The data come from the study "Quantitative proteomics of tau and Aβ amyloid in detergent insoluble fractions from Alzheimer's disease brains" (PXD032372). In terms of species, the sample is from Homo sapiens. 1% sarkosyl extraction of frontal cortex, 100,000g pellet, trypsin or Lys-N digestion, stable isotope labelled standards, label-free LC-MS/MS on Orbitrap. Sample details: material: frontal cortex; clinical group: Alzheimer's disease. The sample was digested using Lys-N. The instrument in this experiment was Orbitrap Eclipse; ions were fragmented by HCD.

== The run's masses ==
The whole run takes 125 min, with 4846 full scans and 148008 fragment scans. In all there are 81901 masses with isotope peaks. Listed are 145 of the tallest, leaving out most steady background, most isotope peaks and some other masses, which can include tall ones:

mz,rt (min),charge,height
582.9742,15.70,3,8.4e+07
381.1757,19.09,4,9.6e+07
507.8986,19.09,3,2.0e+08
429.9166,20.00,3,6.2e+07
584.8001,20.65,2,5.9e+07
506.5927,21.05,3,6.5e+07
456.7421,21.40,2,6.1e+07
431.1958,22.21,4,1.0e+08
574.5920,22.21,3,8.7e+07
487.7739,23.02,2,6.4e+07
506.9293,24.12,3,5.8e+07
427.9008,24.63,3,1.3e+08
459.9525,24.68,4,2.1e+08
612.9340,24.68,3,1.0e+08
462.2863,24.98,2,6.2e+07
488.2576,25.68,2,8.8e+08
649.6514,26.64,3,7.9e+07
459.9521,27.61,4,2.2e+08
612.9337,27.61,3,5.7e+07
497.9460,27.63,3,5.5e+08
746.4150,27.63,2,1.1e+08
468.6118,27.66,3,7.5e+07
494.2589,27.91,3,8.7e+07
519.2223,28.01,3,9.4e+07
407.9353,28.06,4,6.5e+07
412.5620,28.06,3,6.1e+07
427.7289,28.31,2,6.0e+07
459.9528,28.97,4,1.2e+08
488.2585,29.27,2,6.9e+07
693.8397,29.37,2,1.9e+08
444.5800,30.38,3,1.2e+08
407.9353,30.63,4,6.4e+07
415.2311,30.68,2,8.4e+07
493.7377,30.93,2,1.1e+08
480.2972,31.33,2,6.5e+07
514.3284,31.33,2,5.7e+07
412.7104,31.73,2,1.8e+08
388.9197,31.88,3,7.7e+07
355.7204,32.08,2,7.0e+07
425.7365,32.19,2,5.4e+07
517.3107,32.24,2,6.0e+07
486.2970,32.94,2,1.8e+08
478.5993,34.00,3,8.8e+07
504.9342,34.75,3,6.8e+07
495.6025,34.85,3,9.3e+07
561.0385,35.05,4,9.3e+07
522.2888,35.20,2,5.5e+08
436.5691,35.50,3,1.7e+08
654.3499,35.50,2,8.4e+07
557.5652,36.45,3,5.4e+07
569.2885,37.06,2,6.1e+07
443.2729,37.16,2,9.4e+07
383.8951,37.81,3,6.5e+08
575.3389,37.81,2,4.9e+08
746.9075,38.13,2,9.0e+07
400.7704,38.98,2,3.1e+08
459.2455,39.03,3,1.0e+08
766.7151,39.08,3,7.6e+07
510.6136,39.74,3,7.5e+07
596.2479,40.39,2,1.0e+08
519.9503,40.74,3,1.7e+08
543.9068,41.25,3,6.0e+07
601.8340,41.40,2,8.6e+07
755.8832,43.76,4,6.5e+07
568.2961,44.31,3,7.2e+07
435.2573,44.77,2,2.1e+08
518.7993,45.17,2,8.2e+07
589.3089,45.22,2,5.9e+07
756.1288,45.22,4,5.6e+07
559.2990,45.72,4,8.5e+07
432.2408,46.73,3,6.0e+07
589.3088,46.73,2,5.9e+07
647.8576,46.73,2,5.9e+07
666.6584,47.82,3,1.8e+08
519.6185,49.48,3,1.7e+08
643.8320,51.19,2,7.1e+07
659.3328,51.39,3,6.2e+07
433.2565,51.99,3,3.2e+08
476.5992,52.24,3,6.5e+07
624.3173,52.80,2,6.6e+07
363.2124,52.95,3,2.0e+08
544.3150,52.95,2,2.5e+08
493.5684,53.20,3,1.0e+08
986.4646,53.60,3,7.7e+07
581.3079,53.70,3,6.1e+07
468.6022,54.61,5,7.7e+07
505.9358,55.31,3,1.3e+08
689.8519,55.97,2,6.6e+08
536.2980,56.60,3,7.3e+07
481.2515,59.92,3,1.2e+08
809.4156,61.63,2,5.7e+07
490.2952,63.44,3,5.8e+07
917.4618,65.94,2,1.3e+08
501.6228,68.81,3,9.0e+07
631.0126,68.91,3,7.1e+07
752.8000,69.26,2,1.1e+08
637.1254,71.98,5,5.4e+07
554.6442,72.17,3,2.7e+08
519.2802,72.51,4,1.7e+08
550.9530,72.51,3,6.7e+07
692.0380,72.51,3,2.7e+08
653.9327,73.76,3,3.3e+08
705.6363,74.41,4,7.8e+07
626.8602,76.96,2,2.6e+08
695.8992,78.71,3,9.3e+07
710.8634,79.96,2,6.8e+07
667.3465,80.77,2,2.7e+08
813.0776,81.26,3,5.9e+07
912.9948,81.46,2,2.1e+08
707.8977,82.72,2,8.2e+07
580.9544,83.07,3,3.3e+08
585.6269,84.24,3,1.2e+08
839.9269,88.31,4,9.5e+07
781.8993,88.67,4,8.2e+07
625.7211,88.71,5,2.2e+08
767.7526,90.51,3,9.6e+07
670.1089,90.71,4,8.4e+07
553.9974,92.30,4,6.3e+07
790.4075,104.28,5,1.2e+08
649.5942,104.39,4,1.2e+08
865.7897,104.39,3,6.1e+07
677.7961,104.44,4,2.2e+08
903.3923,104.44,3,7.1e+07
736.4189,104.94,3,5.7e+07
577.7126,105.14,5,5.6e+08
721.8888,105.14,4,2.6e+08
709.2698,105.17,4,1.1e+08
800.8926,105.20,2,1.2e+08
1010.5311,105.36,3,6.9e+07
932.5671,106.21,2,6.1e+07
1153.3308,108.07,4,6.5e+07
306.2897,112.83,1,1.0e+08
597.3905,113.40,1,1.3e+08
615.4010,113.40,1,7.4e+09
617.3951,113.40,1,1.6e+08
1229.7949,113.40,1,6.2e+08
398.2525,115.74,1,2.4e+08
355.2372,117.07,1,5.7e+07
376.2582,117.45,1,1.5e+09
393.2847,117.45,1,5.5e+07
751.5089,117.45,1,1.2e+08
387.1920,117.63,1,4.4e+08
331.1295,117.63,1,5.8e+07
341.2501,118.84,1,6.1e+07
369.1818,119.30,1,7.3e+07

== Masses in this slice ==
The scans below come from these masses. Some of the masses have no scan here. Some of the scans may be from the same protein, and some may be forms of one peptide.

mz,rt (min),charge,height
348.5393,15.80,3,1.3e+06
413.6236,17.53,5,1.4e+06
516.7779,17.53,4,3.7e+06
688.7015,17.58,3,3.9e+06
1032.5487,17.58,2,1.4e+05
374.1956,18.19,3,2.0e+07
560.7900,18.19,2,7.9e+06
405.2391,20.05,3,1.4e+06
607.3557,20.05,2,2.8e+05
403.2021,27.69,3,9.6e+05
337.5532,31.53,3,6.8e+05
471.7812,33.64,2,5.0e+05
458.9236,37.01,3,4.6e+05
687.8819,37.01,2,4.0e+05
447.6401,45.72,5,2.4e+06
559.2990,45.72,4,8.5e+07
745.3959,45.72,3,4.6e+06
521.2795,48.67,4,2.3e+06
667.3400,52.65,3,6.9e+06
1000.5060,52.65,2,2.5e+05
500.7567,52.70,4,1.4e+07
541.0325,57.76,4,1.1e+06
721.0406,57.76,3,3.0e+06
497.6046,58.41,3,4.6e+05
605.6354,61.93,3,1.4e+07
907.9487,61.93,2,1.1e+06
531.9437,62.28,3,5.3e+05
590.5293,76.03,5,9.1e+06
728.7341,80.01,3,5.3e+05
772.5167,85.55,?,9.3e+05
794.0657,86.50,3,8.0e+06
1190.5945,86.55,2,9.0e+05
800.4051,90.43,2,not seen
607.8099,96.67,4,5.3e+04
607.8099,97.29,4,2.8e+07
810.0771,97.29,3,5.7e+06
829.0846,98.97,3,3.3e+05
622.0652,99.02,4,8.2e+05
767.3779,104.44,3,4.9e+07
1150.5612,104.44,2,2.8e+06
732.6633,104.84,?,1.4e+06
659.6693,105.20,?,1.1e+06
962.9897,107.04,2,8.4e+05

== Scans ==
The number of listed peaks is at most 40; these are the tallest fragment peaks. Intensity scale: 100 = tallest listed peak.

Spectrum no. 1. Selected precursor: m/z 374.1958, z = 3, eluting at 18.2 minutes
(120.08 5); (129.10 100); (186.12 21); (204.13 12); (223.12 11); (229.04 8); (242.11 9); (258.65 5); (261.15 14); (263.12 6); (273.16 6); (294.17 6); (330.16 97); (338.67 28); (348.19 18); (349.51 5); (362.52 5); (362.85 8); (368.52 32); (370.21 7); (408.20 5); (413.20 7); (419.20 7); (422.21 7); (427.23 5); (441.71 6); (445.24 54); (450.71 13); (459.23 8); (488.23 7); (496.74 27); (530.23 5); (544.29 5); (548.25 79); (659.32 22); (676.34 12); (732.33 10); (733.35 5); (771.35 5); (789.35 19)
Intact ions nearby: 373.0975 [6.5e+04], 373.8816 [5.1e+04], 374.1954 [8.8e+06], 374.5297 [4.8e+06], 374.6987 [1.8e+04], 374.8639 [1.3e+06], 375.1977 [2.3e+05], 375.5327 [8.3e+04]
Suggested sequence: KERFDPSGKG (confidence 99%)
What each peak is: b5-NH3++ = 330.16; internal ERFD = 548.25; y5 = 445.24; prec-NH3+++ = 368.52; b5++ = 338.67; y9++ = 496.74; b5-NH3 = 659.32; y2-H2O = 186.12; y4 = 348.19; y3 = 261.15; b8-NH3++ = 450.71; y2 = 204.13; b5 = 676.34; y5++ = 223.12; internal PSG = 242.11; b8++ = 459.23; y9-NH3++ = 488.23; internal PSGK = 370.21; b7-NH3++ = 422.21; internal RFD = 419.20; internal SGK = 273.16; imm. F = 120.08; y5-H2O = 427.23; b4-NH3 = 544.29

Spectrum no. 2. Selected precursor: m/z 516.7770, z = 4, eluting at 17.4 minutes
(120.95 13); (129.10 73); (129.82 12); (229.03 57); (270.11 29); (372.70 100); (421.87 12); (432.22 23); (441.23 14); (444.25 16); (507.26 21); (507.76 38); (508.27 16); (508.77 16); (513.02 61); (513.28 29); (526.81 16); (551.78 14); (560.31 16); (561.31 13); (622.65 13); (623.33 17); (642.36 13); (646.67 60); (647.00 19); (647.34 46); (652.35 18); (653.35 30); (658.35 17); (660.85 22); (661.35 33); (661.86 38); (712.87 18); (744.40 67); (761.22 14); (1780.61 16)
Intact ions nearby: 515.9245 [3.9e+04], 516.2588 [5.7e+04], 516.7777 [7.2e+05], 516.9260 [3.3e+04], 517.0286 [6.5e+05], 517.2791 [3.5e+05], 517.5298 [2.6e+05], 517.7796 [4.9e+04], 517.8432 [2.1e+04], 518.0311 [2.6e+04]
Suggested sequence: KAANRTPPKSPGDPSKDRAA (confidence 90%)
What each peak is: y7++ = 372.70; y7 = 744.40; y6 = 647.34; b13++ isotope = 661.35; internal PGD = 270.11; y4 = 432.22; b13++ = 660.85; y10++ = 507.26; y5 = 560.31; b6 = 642.36

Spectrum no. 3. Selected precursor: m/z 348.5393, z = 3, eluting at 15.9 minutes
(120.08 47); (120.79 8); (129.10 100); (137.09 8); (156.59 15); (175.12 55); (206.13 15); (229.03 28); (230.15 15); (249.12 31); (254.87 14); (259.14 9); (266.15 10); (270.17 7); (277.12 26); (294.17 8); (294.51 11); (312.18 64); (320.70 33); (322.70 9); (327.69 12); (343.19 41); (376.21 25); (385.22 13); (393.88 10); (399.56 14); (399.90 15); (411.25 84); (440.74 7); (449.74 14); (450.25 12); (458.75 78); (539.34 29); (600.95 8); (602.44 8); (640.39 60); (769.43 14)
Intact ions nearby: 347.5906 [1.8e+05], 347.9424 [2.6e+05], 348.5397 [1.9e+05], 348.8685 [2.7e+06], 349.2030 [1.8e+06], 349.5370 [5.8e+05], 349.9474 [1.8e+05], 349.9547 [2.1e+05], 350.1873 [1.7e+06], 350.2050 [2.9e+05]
Suggested sequence: KFQTKVHR (confidence 90%)
What each peak is: y3 = 411.25; y2 = 312.18; y5 = 640.39; y1 = 175.12; imm. F = 120.08; y5++ = 320.70; y4 = 539.34; y6-NH3++ = 376.21; y2++ = 156.59; y3++ = 206.13; internal TK = 230.15; y7-NH3++ = 449.74; b2-NH3 = 259.14; y2-H2O = 294.17; y4++ = 270.17

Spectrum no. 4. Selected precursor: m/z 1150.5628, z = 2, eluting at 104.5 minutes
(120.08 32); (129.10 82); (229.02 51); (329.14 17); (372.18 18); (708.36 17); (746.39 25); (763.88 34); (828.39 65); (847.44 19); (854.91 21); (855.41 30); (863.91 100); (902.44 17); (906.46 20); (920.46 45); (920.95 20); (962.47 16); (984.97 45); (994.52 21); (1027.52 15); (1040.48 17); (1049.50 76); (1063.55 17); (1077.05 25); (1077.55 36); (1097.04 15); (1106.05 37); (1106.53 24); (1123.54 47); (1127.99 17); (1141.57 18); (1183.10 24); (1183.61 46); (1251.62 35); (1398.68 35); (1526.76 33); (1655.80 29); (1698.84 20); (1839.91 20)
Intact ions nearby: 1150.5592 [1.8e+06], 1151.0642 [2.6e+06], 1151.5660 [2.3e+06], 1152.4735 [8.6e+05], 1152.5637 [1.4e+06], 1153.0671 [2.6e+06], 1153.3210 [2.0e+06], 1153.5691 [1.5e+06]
Suggested sequence: KSC[Carbamidomethyl]RTITFEQFQEALEELA (confidence 99%)
What each peak is: b14++ = 863.91; y9 = 1049.50; b13++ = 828.39; b9 = 1123.54; b16++ = 984.97; b15++ = 920.46; b18++ = 1106.05; b10 = 1251.62; b11 = 1398.68; b12++ = 763.88; b12 = 1526.76; imm. F = 120.08; b14-NH3++ = 855.41; b13 = 1655.80; b6 = 746.39; b9-NH3 = 1106.53; b8 = 994.52; b14-H2O++ = 854.91; b15 = 1839.91; b7 = 847.44; internal LEE = 372.18; prec-H2O++ = 1141.57; internal QEA = 329.14; y8 = 902.44; b17-H2O++ = 1040.48; b18-H2O++ = 1097.04

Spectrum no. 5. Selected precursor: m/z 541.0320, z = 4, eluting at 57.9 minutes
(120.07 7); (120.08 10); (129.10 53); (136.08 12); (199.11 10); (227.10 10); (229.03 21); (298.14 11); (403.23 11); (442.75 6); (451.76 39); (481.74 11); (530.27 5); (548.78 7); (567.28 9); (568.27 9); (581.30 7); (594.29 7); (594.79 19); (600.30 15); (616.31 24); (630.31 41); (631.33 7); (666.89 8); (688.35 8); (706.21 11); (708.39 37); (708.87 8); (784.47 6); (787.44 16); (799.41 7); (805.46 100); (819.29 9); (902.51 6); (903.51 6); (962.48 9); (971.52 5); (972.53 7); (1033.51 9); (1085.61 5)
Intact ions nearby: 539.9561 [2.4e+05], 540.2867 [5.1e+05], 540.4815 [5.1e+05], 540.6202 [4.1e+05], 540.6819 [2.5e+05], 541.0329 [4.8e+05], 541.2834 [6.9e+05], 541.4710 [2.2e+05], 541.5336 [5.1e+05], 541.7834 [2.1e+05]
Suggested sequence: KVEC[Carbamidomethyl]GPKYPEAPPSVRFVT (confidence 90%)
What each peak is: y7 = 805.46; b11++ = 630.31; y8++ = 451.76; b10++ = 594.79; y7-H2O = 787.44; imm. Y = 136.08; internal PEA = 298.14; b8++ = 481.74; y7++ = 403.23; internal PE = 227.10; internal PE-CO = 199.11; imm. F = 120.08; b8 = 962.48; b7 = 799.41; y1 = 120.07; y8-H2O++ = 442.75; y8 isotope = 903.51; y8 = 902.51; b9++ = 530.27

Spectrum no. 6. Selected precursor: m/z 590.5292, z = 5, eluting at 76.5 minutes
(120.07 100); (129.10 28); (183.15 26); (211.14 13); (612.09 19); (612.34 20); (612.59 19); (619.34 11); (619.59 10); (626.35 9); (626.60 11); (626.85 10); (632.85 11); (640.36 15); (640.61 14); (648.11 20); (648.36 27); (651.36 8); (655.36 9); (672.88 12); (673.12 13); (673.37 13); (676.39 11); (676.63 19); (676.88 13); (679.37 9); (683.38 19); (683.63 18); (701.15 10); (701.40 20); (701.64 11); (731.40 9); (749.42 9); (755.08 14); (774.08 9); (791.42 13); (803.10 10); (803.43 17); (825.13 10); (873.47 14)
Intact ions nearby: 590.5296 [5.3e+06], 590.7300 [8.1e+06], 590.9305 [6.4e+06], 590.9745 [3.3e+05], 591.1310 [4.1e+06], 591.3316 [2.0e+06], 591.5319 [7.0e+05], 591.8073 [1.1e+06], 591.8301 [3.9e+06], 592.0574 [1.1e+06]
Suggested sequence: KDKSSEEAVREVHRLIEGKAPIISGVT (confidence 60%)
What each peak is: y1 = 120.07; b20+++ = 755.08; b22+++ = 825.13; b19+++ = 731.40

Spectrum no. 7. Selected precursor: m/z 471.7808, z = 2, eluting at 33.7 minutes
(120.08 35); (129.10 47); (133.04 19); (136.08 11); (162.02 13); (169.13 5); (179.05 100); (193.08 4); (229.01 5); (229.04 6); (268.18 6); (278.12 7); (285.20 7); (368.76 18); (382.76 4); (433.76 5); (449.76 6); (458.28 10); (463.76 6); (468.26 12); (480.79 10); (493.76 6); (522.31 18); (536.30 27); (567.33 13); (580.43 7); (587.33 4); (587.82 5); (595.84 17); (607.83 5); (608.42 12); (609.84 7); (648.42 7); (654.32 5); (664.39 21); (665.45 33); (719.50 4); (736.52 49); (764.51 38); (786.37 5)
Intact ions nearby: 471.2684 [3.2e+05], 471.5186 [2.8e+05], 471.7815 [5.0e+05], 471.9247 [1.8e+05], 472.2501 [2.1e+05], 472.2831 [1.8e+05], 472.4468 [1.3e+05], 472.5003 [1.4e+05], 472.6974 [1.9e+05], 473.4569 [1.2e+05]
Suggested sequence: KRPLLGVC[Carbamidomethyl] (confidence 99%)
What each peak is: y1 = 179.05; a7 = 736.52; b7 = 764.51; b6 = 665.45; imm. C(cam) = 133.04; b5 = 608.42; y2 = 278.12; a5 = 580.43; b2 = 285.20; b6-NH3 = 648.42; b2-NH3 = 268.18; b7++ = 382.76

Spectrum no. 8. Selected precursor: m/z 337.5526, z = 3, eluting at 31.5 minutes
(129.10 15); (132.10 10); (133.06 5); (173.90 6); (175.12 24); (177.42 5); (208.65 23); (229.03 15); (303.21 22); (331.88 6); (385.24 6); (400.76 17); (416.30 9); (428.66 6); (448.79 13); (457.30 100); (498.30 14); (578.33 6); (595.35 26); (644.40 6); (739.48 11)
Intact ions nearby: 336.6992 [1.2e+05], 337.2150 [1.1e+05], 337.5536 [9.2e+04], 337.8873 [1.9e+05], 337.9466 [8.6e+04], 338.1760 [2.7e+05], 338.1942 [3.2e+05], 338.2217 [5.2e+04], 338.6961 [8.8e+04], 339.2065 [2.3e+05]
Suggested sequence: PLRLDIKR (confidence 99%)
What each peak is: y7++ = 457.30; b5 = 595.35; y1 = 175.12; y3++ = 208.65; y2 = 303.21; y6++ = 400.76; internal LRLD = 498.30; y7-NH3++ = 448.79; y3 = 416.30; prec-NH3+++ = 331.88; b5-NH3 = 578.33; y5 = 644.40

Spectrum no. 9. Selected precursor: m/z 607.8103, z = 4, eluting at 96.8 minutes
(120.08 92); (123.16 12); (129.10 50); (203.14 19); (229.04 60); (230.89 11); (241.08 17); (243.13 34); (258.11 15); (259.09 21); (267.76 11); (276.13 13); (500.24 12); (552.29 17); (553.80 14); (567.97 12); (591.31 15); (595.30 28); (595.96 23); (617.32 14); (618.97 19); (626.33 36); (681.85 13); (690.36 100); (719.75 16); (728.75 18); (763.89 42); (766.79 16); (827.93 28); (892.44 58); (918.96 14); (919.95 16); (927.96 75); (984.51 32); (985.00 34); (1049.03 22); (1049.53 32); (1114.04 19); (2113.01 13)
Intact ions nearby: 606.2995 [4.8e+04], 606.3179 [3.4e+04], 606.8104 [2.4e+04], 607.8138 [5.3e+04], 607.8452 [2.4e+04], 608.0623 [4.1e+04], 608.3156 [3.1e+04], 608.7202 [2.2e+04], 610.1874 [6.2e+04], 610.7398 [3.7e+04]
Relative to scan 4, this peptide measures about 128.10 Da heavier. Moved by the same mass, divided by the ion's charge: that scan's b12++ to 827.93 (b14++ here), b13++ to 892.44 (b15++ here), b14++ to 927.96 (b16++ here), b15++ to 984.51 (b17++ here), b16++ to 1049.03 (b18++ here).
Suggested sequence: KGKSCRTITFEQFQEALEELA (confidence 90%)
What each peak is: b12++ = 690.36; imm. F = 120.08; b16++ = 927.96; b15++ = 892.44; b13++ = 763.89; b11++ = 626.33; internal LE = 243.13; b17++ = 984.51; y9 = 1049.53; b14++ = 827.93; b15+++ = 595.30; b18++ = 1049.03; internal EE = 259.09; b16+++ = 618.97; y2 = 203.14; b14+++ = 552.29; internal EE-H2O = 241.08; internal EQ = 258.11; b16-H2O++ = 918.96; b11-H2O++ = 617.32; b12-NH3++ = 681.85; internal QF = 276.13

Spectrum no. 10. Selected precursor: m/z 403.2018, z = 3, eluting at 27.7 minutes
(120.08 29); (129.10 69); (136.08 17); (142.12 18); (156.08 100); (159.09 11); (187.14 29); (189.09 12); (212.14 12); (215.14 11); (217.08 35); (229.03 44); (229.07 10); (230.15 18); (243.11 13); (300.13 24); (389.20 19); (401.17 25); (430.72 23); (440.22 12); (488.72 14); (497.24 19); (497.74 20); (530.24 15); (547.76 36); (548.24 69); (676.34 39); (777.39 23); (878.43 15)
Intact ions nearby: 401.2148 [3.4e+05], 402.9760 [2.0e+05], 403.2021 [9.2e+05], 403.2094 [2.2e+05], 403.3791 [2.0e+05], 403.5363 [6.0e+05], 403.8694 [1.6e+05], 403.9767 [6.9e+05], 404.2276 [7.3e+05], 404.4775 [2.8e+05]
Suggested sequence: LTDTTKFTGSH (confidence 99%)
What each peak is: y1 = 156.08; y5 = 548.24; y6 = 676.34; y10++ = 547.76; internal TD = 217.08; a2 = 187.14; imm. F = 120.08; y4 = 401.17; y3 = 300.13; y7 = 777.39; y8-H2O++ = 430.72; y9++ isotope = 497.74; y9++ = 497.24; y7++ = 389.20; internal TK = 230.15; y8 = 878.43; y5-H2O = 530.24; y9-NH3++ = 488.72; y2 = 243.11; internal TK-H2O = 212.14; internal TD-CO = 189.09; b2 = 215.14

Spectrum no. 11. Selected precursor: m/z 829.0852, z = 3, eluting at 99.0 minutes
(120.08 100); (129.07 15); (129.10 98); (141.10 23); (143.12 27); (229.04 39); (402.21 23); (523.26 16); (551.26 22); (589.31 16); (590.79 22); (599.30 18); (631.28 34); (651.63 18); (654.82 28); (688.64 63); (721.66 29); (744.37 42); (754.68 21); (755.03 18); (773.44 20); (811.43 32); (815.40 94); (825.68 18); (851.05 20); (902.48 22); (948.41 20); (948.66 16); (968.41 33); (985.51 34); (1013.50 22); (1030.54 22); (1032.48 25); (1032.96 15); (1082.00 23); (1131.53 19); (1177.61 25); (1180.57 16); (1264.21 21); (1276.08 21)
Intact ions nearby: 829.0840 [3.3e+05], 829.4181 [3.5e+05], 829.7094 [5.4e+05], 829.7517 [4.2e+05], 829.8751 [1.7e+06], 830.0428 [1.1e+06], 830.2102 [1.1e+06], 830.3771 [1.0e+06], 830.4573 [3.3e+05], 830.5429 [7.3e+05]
Suggested sequence: GKSC[Carbamidomethyl]RTITFEQFQEALEELAK (confidence 90%)
What each peak is: imm. F = 120.08; y1-H2O = 129.10; b11++ = 654.82; y10 = 1177.61; b7++ = 402.21; b17++ = 1013.50; b10++ = 590.79; y9 = 1030.54; y8 = 902.48; y7 = 773.44; y5 = 589.31; b10 = 1180.57

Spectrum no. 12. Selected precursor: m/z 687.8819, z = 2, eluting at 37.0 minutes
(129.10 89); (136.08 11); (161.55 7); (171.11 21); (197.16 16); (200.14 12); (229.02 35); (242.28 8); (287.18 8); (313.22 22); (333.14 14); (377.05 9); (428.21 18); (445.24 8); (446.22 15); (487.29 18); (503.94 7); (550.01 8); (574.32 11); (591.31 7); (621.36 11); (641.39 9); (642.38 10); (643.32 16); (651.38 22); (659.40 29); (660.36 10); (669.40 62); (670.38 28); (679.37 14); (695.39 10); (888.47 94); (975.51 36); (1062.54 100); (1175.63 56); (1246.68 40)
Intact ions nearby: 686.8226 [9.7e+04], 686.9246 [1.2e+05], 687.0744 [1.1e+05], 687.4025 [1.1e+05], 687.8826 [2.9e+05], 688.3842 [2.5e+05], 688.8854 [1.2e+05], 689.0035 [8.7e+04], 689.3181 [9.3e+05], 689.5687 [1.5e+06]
Suggested sequence: KAISSPTVSRLTD (confidence 99%)
What each peak is: y10 = 1062.54; y8 = 888.47; y11 = 1175.63; y9 = 975.51; b3 = 313.22; b5 = 487.29; prec-NH3++ = 679.37; b2 = 200.14; b12++ = 621.36; y5 = 591.31

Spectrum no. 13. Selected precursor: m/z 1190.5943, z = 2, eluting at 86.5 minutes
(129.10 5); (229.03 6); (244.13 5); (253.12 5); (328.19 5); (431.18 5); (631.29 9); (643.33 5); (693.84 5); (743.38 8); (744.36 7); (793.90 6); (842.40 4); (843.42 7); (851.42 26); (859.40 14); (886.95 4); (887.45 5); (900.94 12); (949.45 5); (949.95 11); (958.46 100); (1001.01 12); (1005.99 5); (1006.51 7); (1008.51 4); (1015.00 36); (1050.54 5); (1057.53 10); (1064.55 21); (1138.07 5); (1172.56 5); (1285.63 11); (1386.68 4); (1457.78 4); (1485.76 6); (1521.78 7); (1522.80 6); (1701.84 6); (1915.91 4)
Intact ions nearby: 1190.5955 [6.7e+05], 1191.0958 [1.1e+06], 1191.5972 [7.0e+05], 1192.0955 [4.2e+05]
Suggested sequence: KDC[Carbamidomethyl]QVIDGRNVTVTDVDIVFS (confidence 99%)
What each peak is: b17++ = 958.46; b18++ = 1015.00; b15++ = 851.42; b19++ = 1064.55; b7 = 859.40; b16++ = 900.94; b17-NH3++ = 949.95; b11 = 1285.63; b5 = 631.29; b13++ = 743.38; b6 = 744.36; y14 = 1521.78; b14++ = 793.90; b13 = 1485.76; b15 = 1701.84; b11++ = 643.33; y2 = 253.12; b12++ = 693.84; b17-H2O++ = 949.45; b2 = 244.13; internal TDVD = 431.18; b18-H2O++ = 1005.99; b20++ = 1138.07; internal VID = 328.19; b17 = 1915.91; b12 = 1386.68; b15-H2O++ = 842.40

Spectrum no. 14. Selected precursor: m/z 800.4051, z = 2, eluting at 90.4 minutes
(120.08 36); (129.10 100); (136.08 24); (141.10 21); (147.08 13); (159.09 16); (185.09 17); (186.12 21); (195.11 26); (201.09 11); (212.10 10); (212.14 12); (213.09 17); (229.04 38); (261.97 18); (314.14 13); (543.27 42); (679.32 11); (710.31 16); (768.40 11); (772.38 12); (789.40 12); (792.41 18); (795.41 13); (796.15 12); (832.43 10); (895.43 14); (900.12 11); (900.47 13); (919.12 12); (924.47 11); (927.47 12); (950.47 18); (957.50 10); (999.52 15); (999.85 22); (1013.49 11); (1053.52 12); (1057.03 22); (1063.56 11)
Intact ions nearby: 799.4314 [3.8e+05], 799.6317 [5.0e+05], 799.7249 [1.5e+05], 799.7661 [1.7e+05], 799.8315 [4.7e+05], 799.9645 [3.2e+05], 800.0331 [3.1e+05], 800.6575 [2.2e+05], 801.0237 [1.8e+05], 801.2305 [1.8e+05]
Suggested sequence: no reliable match

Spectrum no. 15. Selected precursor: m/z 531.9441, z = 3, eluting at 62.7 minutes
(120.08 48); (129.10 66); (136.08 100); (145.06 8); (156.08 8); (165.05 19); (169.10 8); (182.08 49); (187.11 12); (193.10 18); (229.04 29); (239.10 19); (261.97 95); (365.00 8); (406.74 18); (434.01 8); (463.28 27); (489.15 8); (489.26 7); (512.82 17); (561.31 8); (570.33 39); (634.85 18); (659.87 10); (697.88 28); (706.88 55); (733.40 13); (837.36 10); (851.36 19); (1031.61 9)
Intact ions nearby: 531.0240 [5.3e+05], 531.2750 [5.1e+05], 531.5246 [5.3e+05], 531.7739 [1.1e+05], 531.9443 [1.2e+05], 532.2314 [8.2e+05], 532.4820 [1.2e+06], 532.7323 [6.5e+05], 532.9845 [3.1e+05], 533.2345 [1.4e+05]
Suggested sequence: KGKAGRVDLVDESGY (confidence 99%)
What each peak is: imm. Y = 136.08; b14++ = 706.88; y1 = 182.08; b11++ = 570.33; b14-H2O++ = 697.88; b9++ = 463.28; y2 = 239.10; b8++ = 406.74; b12++ = 634.85; b10++ = 512.82; b2-NH3 = 169.10; internal SG = 145.06

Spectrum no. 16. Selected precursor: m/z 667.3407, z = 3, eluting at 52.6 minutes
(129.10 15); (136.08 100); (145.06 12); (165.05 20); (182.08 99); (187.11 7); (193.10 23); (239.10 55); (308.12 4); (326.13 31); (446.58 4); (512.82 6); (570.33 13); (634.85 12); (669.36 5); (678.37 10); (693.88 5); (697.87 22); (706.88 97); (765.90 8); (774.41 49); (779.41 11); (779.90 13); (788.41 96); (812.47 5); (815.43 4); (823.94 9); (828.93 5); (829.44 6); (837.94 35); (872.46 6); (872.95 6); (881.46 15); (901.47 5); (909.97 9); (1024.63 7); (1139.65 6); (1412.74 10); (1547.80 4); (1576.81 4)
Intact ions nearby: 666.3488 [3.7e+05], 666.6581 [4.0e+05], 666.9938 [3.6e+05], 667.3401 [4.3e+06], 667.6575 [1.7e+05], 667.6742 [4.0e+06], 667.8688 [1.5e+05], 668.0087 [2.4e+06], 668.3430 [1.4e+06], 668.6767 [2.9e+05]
Against scan 15, this peptide measures about 406.19 Da heavier. The peaks in common include scan 15's b10++, b11++, b12++, b14++, y1 and y2.
Suggested sequence: KGKAGRVDLVDESGYVSGY (confidence 99%)
What each peak is: imm. Y = 136.08; y1 = 182.08; b14++ = 706.88; b15++ = 788.41; y2 = 239.10; b16++ = 837.94; y3 = 326.13; b14-H2O++ = 697.87; b17++ = 881.46; b15-NH3++ = 779.90; b11++ = 570.33; b12++ = 634.85; internal SG = 145.06; b15-H2O++ = 779.41; b14 = 1412.74; b13++ = 678.37; b18++ = 909.97; b10 = 1024.63; internal VS = 187.11; b10++ = 512.82; b16-H2O++ isotope = 829.44; b11 = 1139.65; b13-H2O++ = 669.36; b16-H2O++ = 828.93; b8 = 812.47; y3-H2O = 308.12

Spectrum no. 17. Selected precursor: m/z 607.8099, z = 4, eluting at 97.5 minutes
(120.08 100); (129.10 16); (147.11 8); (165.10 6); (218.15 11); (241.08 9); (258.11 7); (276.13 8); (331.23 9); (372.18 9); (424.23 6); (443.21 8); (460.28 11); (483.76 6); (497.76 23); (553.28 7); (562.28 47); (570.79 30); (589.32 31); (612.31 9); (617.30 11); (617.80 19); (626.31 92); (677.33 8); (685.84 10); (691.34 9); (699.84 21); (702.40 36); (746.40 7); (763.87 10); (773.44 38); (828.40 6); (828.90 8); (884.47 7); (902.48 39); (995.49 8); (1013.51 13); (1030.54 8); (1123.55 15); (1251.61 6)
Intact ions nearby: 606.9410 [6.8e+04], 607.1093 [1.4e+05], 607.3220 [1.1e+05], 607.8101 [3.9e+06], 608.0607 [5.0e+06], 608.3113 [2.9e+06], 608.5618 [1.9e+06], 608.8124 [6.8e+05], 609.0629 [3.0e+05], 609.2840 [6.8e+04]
Compared with scan 11, the neutral mass is about 57.02 Da lighter. The peaks in common include that scan's y5, y7, y8 and y9. Shifted by that mass, divided by the ion's charge: scan 11's b10 to 1123.55 (b9 here), b10++ to 562.28 (b9++ here), b11++ to 626.31 (b10++ here).
Suggested sequence: KSC[Carbamidomethyl]RTITFEQFQEALEELAK (confidence 99%)
What each peak is: imm. F = 120.08; b10++ = 626.31; b9++ = 562.28; y8 = 902.48; y7 = 773.44; y6 = 702.40; y5 = 589.32; b8++ = 497.76; b11++ = 699.84; b10-NH3++ = 617.80; y1-H2O = 129.10; b9 = 1123.55; y9-NH3 = 1013.51; y2 = 218.15; b10-H2O++ = 617.30; y4 = 460.28; b12++ = 763.87; y3 = 331.23; internal LEE = 372.18; internal EALE = 443.21; y9 = 1030.54; y1 = 147.11; internal QF = 276.13; b13++ isotope = 828.90; b6 = 746.40; internal EQ = 258.11; b9-H2O++ = 553.28; y8-H2O = 884.47; b13++ = 828.40; b7++ = 424.23; b10 = 1251.61

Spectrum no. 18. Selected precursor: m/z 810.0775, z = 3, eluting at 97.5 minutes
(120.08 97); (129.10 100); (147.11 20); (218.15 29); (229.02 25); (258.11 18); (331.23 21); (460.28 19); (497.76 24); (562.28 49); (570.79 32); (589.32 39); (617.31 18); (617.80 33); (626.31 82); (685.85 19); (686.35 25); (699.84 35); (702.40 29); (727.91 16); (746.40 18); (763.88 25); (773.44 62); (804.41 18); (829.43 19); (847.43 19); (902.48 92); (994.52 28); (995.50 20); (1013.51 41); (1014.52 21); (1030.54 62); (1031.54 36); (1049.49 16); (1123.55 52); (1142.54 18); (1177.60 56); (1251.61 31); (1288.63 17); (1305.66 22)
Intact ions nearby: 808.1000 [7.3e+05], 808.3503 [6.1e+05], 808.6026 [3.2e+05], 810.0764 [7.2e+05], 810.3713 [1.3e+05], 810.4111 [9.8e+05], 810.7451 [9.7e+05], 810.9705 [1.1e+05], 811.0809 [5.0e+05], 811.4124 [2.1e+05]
Same neutral mass as scan 17, at another charge and at about the same time. Recurring here: scan 17's y2, y3, y4, y5, y6, y7, y8 and y9.
Suggested sequence: KSC[Carbamidomethyl]RTITFEQFQEALEELAK (confidence 99%)
What each peak is: y1-H2O = 129.10; imm. F = 120.08; y8 = 902.48; b10++ = 626.31; y7 = 773.44; y9 = 1030.54; y10 = 1177.60; b9 = 1123.55; b9++ = 562.28; y9-NH3 = 1013.51; y5 = 589.32; b11++ = 699.84; b10-NH3++ = 617.80; b10 = 1251.61; y2 = 218.15; y6 = 702.40; b8 = 994.52; b12++ = 763.88; b8++ = 497.76; y11 = 1305.66; y3 = 331.23; y1 = 147.11; b7-H2O = 829.43; y4 = 460.28; b6 = 746.40; prec-NH3+++ = 804.41; b10-H2O++ = 617.31; internal EQ = 258.11; y11-NH3 = 1288.63; b17++ = 1049.49

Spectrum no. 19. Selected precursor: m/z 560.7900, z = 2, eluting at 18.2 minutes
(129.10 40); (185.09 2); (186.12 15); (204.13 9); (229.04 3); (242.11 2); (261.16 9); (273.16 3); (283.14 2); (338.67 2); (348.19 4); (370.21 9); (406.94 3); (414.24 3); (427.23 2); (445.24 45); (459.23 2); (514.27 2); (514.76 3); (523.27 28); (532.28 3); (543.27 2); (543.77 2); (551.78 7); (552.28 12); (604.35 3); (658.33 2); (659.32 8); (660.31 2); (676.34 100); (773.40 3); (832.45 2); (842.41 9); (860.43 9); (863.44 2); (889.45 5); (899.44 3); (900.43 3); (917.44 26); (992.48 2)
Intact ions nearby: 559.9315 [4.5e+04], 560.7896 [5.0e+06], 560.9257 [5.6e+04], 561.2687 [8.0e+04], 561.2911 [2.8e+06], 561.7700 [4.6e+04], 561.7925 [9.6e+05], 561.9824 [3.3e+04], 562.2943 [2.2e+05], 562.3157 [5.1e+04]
Same neutral mass as scan 1, in a different charge state and at about the same time. Shared peaks include scan 1's b5, b5++, b8++, y2, y3, y4 and y5.
Suggested sequence: KERFDPSGKG (confidence 99%)
What each peak is: b5 = 676.34; y5 = 445.24; b9++ = 523.27; b8 = 917.44; y2-H2O = 186.12; prec-NH3++ = 552.28; b7 = 860.43; y3 = 261.16; y2 = 204.13; internal PSGK = 370.21; b7-H2O = 842.41; b5-NH3 = 659.32; prec-H2O++ = 551.78; a8 = 889.45; y4 = 348.19; b9-NH3++ = 514.76; b8-NH3 = 900.43; b6 = 773.40; b8-H2O = 899.44; b3 = 414.24; internal SGK = 273.16; y5-H2O = 427.23; y9 = 992.48; b8++ = 459.23; y8 = 863.44; b5-H2O = 658.33; internal PS = 185.09; b5++ = 338.67; internal PSG = 242.11; b9-H2O++ = 514.27

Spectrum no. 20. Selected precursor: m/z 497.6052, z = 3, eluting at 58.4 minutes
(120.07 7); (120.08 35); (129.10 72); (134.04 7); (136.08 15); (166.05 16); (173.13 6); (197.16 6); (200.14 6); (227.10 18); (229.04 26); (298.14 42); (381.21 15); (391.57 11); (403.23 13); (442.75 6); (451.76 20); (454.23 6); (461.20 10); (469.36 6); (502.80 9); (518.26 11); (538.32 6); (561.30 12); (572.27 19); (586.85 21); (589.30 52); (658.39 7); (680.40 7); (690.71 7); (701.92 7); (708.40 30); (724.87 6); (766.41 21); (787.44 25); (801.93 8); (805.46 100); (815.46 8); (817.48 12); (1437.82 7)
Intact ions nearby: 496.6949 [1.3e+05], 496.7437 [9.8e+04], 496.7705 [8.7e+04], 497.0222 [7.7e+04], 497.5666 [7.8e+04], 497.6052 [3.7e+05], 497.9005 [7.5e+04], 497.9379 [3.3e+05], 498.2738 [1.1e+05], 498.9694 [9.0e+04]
Against scan 5, this peptide measures about 670.31 Da lighter. Recurring here: that scan's y1, y7, y7++ and y8++.
Suggested sequence: KYPEAPPSVRFVT (confidence 90%)
What each peak is: y7 = 805.46; b5 = 589.30; internal PEA = 298.14; imm. F = 120.08; y6 = 708.40; y7-H2O = 787.44; y8++ = 451.76; b5-NH3 = 572.27; internal PE = 227.10; internal PPSV = 381.21; imm. Y = 136.08; y7++ = 403.23; b4 = 518.26; internal YPEA = 461.20; y1 = 120.07; y8-H2O++ = 442.75

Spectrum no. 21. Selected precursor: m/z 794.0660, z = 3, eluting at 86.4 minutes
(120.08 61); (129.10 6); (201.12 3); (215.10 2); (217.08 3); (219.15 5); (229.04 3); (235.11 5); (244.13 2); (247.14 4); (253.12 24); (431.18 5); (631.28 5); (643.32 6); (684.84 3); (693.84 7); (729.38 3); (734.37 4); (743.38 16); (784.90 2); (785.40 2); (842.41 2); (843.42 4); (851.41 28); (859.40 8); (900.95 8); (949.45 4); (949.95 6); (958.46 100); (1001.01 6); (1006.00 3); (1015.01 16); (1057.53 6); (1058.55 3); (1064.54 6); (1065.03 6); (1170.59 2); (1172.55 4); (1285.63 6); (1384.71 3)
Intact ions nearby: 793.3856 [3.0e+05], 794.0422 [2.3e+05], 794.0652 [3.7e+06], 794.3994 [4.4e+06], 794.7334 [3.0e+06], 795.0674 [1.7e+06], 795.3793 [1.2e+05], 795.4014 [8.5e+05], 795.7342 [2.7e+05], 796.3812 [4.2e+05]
Same neutral mass as scan 13, at another charge and at about the same time. Shared peaks include that scan's b12++, b13++, b15++, b16++, b17++, b18++, b19++ and y2.
Suggested sequence: KDC[Carbamidomethyl]QVIDGRNVTVTDVDIVFS (confidence 99%)
What each peak is: b17++ = 958.46; imm. F = 120.08; b15++ = 851.41; y2 = 253.12; b13++ = 743.38; b18++ = 1015.01; b16++ = 900.95; b7 = 859.40; b12++ = 693.84; b11 = 1285.63; b11++ = 643.32; b17-NH3++ = 949.95; b19++ = 1064.54; internal TDVD = 431.18; internal VF-CO = 219.15; y2-H2O = 235.11; b5 = 631.28; b17-H2O++ = 949.45; internal VF = 247.14; b13-H2O++ = 734.37; internal VT = 201.12; b18-H2O++ = 1006.00; internal TD = 217.08; b12-H2O++ = 684.84; b15-H2O++ = 842.41; b14-NH3++ = 785.40; b2 = 244.13; internal DV = 215.10; b14-H2O++ = 784.90

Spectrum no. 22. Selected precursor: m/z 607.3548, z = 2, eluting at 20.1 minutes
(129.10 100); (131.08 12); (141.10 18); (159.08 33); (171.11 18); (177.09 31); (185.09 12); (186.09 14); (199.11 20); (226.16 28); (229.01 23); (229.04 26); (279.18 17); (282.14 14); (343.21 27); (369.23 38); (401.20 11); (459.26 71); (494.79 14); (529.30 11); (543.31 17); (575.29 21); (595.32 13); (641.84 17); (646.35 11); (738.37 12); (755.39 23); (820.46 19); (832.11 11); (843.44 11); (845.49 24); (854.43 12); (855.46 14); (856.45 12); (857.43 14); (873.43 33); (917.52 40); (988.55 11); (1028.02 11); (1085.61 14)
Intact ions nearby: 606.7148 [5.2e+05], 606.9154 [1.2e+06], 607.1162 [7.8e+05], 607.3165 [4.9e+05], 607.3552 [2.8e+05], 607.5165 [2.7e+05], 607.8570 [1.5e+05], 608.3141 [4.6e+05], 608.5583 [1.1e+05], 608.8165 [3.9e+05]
Suggested sequence: KPAPPKPEPRP (confidence 99%)
What each peak is: y8++ = 459.26; y8 = 917.52; y3 = 369.23; b2 = 226.16; b8 = 845.49; y7 = 820.46; y10++ = 543.31; b3-H2O = 279.18; y9++ = 494.79; y10 = 1085.61; y5 = 595.32; y9 = 988.55

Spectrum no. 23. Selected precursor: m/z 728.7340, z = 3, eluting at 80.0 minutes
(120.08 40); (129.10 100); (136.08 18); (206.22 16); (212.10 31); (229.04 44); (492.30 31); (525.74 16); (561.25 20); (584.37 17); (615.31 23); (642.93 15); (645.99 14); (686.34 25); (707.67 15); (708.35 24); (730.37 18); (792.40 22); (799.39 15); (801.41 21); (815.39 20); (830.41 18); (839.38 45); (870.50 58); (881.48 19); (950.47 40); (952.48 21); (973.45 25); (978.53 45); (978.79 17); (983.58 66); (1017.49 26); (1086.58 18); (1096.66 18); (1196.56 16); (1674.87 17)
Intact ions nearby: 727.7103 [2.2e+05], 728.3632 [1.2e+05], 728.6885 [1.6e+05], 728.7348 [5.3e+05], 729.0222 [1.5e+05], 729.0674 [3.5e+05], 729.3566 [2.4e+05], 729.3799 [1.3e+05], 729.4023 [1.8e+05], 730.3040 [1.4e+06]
Suggested sequence: KLQTLATNLLASEASDKGNLP (confidence 90%)
What each peak is: b9 = 983.58; b8 = 870.50; b19++ = 978.53; b9++ = 492.30; y10 = 1017.49; y16-NH3++ = 792.40; y8 = 801.41; b10 = 1096.66; y7 = 730.37; b5 = 584.37

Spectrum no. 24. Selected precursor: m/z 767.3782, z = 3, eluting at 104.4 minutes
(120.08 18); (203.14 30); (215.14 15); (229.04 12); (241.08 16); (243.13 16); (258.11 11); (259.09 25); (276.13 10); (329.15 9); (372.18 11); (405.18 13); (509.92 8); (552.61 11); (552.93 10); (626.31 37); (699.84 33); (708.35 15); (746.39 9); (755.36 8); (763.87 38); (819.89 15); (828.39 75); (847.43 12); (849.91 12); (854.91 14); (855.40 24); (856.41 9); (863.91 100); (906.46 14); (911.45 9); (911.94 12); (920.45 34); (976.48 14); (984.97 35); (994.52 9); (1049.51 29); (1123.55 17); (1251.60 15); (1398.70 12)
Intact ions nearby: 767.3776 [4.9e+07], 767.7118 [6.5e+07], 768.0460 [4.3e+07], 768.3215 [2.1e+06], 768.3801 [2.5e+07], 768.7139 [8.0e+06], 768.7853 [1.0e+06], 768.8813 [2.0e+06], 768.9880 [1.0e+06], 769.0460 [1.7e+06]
Same neutral mass as scan 4, in a different charge state and at about the same time. Recurring here: scan 4's b10, b11, b12++, b13++, b14++, b15++, b16++ and y9.
Suggested sequence: KSC[Carbamidomethyl]RTITFEQFQEALEELA (confidence 99%)
What each peak is: b14++ = 863.91; b13++ = 828.39; b12++ = 763.87; b10++ = 626.31; b16++ = 984.97; b15++ = 920.45; b11++ = 699.84; y2 = 203.14; y9 = 1049.51; internal EE = 259.09; b14-NH3++ = 855.40; imm. F = 120.08; b9 = 1123.55; internal EE-H2O = 241.08; internal LE = 243.13; b10 = 1251.60; internal TI = 215.14; b13-NH3++ = 819.89; b14-H2O++ = 854.91; b16-NH3++ = 976.48; internal FEQ = 405.18; b7 = 847.43; b15-NH3++ = 911.94; b11 = 1398.70; internal LEE = 372.18; internal EQ = 258.11; internal QF = 276.13; b8 = 994.52; b6 = 746.39; internal QEA = 329.15; b15-H2O++ = 911.45; b12-NH3++ = 755.36

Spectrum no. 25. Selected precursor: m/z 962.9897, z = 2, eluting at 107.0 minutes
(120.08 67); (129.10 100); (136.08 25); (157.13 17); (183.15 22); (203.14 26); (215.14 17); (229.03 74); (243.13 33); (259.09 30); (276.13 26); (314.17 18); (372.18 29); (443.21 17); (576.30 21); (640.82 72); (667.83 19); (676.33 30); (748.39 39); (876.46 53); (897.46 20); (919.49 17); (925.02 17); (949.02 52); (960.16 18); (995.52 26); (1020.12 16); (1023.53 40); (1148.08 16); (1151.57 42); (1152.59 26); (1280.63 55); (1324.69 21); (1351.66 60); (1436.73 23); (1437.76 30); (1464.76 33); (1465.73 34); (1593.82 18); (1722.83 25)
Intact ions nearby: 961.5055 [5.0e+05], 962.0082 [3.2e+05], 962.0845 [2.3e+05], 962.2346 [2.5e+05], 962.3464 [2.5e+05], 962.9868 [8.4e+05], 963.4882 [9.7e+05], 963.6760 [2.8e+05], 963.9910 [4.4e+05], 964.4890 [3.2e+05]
Compared with scan 4, this peptide measures about 375.15 Da lighter. Moved by the same mass, divided by the ion's charge: that scan's b10 to 876.46 (b7 here), b11 to 1023.53 (b8 here), b12++ to 576.30 (b9++ here), b13 to 1280.63 (b10 here), b13++ to 640.82 (b10++ here).
Suggested sequence: RTITFEQFQEALEELA (confidence 99%)
What each peak is: b10++ = 640.82; imm. F = 120.08; b11 = 1351.66; b10 = 1280.63; b7 = 876.46; b8 = 1023.53; internal LE = 243.13; b12 = 1464.76; internal EE = 259.09; b11++ = 676.33; internal LEE = 372.18; y2 = 203.14; internal QF = 276.13; b14 = 1722.83; b9++ = 576.30; y3-H2O = 314.17; y4-H2O = 443.21; internal TI = 215.14

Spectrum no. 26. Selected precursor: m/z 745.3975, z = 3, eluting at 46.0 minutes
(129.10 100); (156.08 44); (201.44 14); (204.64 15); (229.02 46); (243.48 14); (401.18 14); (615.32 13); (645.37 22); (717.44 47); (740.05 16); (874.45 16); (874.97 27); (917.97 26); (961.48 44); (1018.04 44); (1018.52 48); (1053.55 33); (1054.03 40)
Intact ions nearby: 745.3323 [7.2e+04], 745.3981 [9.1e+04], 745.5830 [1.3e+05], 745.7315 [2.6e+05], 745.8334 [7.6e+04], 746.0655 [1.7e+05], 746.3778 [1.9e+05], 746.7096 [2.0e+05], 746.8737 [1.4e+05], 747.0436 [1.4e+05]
Suggested sequence: KAISSPTVSRLTDTTKFTGSH (confidence 90%)
What each peak is: y19++ = 1018.04; y18++ = 961.48; y1 = 156.08; y20++ = 1053.55; y17++ = 917.97; y16++ = 874.45; y4 = 401.18

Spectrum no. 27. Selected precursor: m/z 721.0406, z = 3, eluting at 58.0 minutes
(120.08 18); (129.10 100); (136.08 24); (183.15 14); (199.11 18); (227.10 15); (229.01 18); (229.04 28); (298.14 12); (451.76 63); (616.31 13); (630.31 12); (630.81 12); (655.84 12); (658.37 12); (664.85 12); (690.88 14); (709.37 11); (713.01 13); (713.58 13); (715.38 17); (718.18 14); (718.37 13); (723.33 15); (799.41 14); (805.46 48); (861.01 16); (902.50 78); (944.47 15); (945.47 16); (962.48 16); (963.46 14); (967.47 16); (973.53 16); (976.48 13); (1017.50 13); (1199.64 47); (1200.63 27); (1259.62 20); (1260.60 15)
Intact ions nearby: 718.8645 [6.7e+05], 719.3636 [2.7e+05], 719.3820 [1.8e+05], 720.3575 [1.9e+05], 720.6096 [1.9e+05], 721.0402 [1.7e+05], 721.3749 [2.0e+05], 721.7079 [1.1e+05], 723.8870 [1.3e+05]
The same neutral mass as scan 5, at another charge and at about the same time. Recurring here: that scan's b7, b8, b11++, y7, y8 and y8++.
Suggested sequence: KVEC[Carbamidomethyl]GPKYPEAPPSVRFVT (confidence 90%)
What each peak is: y8 = 902.50; y8++ = 451.76; y7 = 805.46; y11 = 1199.64; imm. Y = 136.08; b11 = 1259.62; imm. F = 120.08; internal PE-CO = 199.11; prec-NH3+++ = 715.38; y17++ = 967.47; b8 = 962.48; b8-H2O isotope = 945.47; y9 = 973.53; internal PE = 227.10; b8-H2O = 944.47; b7 = 799.41; b13-H2O++ = 718.37; internal PEA = 298.14; b11++ = 630.31

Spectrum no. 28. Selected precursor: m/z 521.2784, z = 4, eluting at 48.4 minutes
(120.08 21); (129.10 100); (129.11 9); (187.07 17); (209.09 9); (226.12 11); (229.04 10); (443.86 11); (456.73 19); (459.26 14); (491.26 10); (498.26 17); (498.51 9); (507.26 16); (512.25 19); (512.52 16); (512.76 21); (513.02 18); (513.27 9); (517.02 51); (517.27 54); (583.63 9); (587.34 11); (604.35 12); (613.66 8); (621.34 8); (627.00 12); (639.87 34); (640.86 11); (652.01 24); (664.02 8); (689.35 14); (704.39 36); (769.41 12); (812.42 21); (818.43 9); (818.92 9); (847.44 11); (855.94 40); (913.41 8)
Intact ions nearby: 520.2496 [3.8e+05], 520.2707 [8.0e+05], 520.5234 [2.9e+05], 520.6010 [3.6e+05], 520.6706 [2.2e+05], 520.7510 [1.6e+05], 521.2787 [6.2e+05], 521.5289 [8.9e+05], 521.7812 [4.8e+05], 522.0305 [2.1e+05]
Suggested sequence: KDKSSEEAVREVHRLIEG (confidence 90%)
What each peak is: prec-NH3++++ isotope = 517.27; prec-NH3++++ = 517.02; y15++ = 855.94; y12++ = 704.39; y11++ = 639.87; y17+++ = 652.01; y14++ = 812.42; y2-H2O = 187.07; b4 = 459.26; y10++ = 604.35; y15-NH3++ = 847.44; b2-H2O = 226.12; imm. R = 129.11; y16+++ = 613.66

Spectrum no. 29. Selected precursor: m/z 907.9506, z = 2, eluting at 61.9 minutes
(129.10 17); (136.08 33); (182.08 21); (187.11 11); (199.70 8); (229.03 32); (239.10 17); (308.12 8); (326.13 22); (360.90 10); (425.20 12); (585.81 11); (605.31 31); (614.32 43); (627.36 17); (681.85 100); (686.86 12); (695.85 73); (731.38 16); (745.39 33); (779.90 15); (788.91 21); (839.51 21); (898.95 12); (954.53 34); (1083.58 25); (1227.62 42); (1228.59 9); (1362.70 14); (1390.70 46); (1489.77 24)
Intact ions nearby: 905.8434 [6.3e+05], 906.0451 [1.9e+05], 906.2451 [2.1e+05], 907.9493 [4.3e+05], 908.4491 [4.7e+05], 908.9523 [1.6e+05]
Against scan 16, this peptide measures about 185.11 Da lighter. Shared peaks include scan 16's y1, y2 and y3. Shifted by that mass, divided by the ion's charge: scan 16's b8 to 627.36 (b6 here), b10 to 839.51 (b8 here), b11 to 954.53 (b9 here), b13++ to 585.81 (b11++ here), b14 to 1227.62 (b12 here).
Suggested sequence: KAGRVDLVDESGYVSGY (confidence 99%)
What each peak is: b13++ = 695.85; b13 = 1390.70; b12++ = 614.32; b12 = 1227.62; b9 = 954.53; b14++ = 745.39; imm. Y = 136.08; b12-H2O++ = 605.31; b10 = 1083.58; b14 = 1489.77; y3 = 326.13; b8 = 839.51; y1 = 182.08; b15++ = 788.91; b6 = 627.36; y2 = 239.10; b15-H2O++ = 779.90; a13 = 1362.70; b13-H2O++ = 686.86; y4 = 425.20; prec-H2O++ = 898.95; b11++ = 585.81; internal VS = 187.11; y3-H2O = 308.12

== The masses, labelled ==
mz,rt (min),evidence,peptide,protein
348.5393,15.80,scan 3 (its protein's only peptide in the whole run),KFQTKVHR,SYT3 (rests on one peptide)
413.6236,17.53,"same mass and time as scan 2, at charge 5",KAANRTPPKSPGDPSKDRAA,TPPP
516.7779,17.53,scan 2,KAANRTPPKSPGDPSKDRAA,TPPP
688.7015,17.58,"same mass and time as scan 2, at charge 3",KAANRTPPKSPGDPSKDRAA,TPPP
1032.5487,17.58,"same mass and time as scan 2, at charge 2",KAANRTPPKSPGDPSKDRAA,TPPP
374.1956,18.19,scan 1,KERFDPSGKG,TPPP
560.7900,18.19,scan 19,KERFDPSGKG,TPPP
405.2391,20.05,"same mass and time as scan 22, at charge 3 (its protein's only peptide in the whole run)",KPAPPKPEPRP,HMGN4 (rests on one peptide)
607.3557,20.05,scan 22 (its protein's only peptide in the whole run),KPAPPKPEPRP,HMGN4 (rests on one peptide)
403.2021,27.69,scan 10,LTDTTKFTGSH,TPPP
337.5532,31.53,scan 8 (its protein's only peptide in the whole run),PLRLDIKR,COPB2 (rests on one peptide)
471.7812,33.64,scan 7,KRPLLGVC[Carbamidomethyl],BCAS3
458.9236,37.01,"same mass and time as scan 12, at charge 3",KAISSPTVSRLTD,TPPP
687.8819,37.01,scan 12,KAISSPTVSRLTD,TPPP
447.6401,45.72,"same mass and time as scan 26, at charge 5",KAISSPTVSRLTDTTKFTGSH,TPPP
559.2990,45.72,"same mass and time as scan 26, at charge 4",KAISSPTVSRLTDTTKFTGSH,TPPP
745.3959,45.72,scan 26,KAISSPTVSRLTDTTKFTGSH,TPPP
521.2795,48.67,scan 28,KDKSSEEAVREVHRLIEG,TPPP
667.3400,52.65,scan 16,KGKAGRVDLVDESGYVSGY,TPPP
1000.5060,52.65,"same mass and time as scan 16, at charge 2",KGKAGRVDLVDESGYVSGY,TPPP
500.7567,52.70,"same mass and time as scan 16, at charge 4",KGKAGRVDLVDESGYVSGY,TPPP
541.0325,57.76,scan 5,KVEC[Carbamidomethyl]GPKYPEAPPSVRFVT,UBE2V2
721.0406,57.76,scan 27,KVEC[Carbamidomethyl]GPKYPEAPPSVRFVT,UBE2V2
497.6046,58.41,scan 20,KYPEAPPSVRFVT,UBE2V2
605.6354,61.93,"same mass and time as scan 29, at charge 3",KAGRVDLVDESGYVSGY,TPPP
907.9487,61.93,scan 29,KAGRVDLVDESGYVSGY,TPPP
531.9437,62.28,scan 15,KGKAGRVDLVDESGY,TPPP
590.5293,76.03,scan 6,KDKSSEEAVREVHRLIEGKAPIISGVT (uncertain),"TPPP, if the peptide is right"
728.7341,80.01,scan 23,KLQTLATNLLASEASDKGNLP,WDR7
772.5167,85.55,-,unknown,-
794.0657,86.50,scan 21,KDC[Carbamidomethyl]QVIDGRNVTVTDVDIVFS,TPPP
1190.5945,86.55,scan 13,KDC[Carbamidomethyl]QVIDGRNVTVTDVDIVFS,TPPP
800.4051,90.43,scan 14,unknown,-
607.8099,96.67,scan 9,KGKSCRTITFEQFQEALEELA,TPPP
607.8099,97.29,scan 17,KSC[Carbamidomethyl]RTITFEQFQEALEELAK,TPPP
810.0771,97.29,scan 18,KSC[Carbamidomethyl]RTITFEQFQEALEELAK,TPPP
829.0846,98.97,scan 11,GKSC[Carbamidomethyl]RTITFEQFQEALEELAK,-
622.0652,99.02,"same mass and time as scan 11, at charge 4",GKSC[Carbamidomethyl]RTITFEQFQEALEELAK,-
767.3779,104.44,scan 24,KSC[Carbamidomethyl]RTITFEQFQEALEELA,TPPP
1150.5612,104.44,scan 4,KSC[Carbamidomethyl]RTITFEQFQEALEELA,TPPP
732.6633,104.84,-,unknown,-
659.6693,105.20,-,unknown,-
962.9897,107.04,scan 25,RTITFEQFQEALEELA,TPPP

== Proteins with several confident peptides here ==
- Scans 1, 2, 4, 9, 10, 12, 13, 15, 16, 17, 18, 19, 21, 24, 25, 26, 28 and 29: 14 peptides of Tubulin polymerization-promoting protein (TPPP, O94811). These scans cover residues 9-28, 81-101, 104-125, 129-146 and 156-205 of its 219 residues. Scan 6 may belong here too.
- Scans 5, 20 and 27: 2 peptides of Ubiquitin-conjugating enzyme E2 variant 2 (UBE2V2, Q15819). These scans cover residues 66-84 of its 145 residues.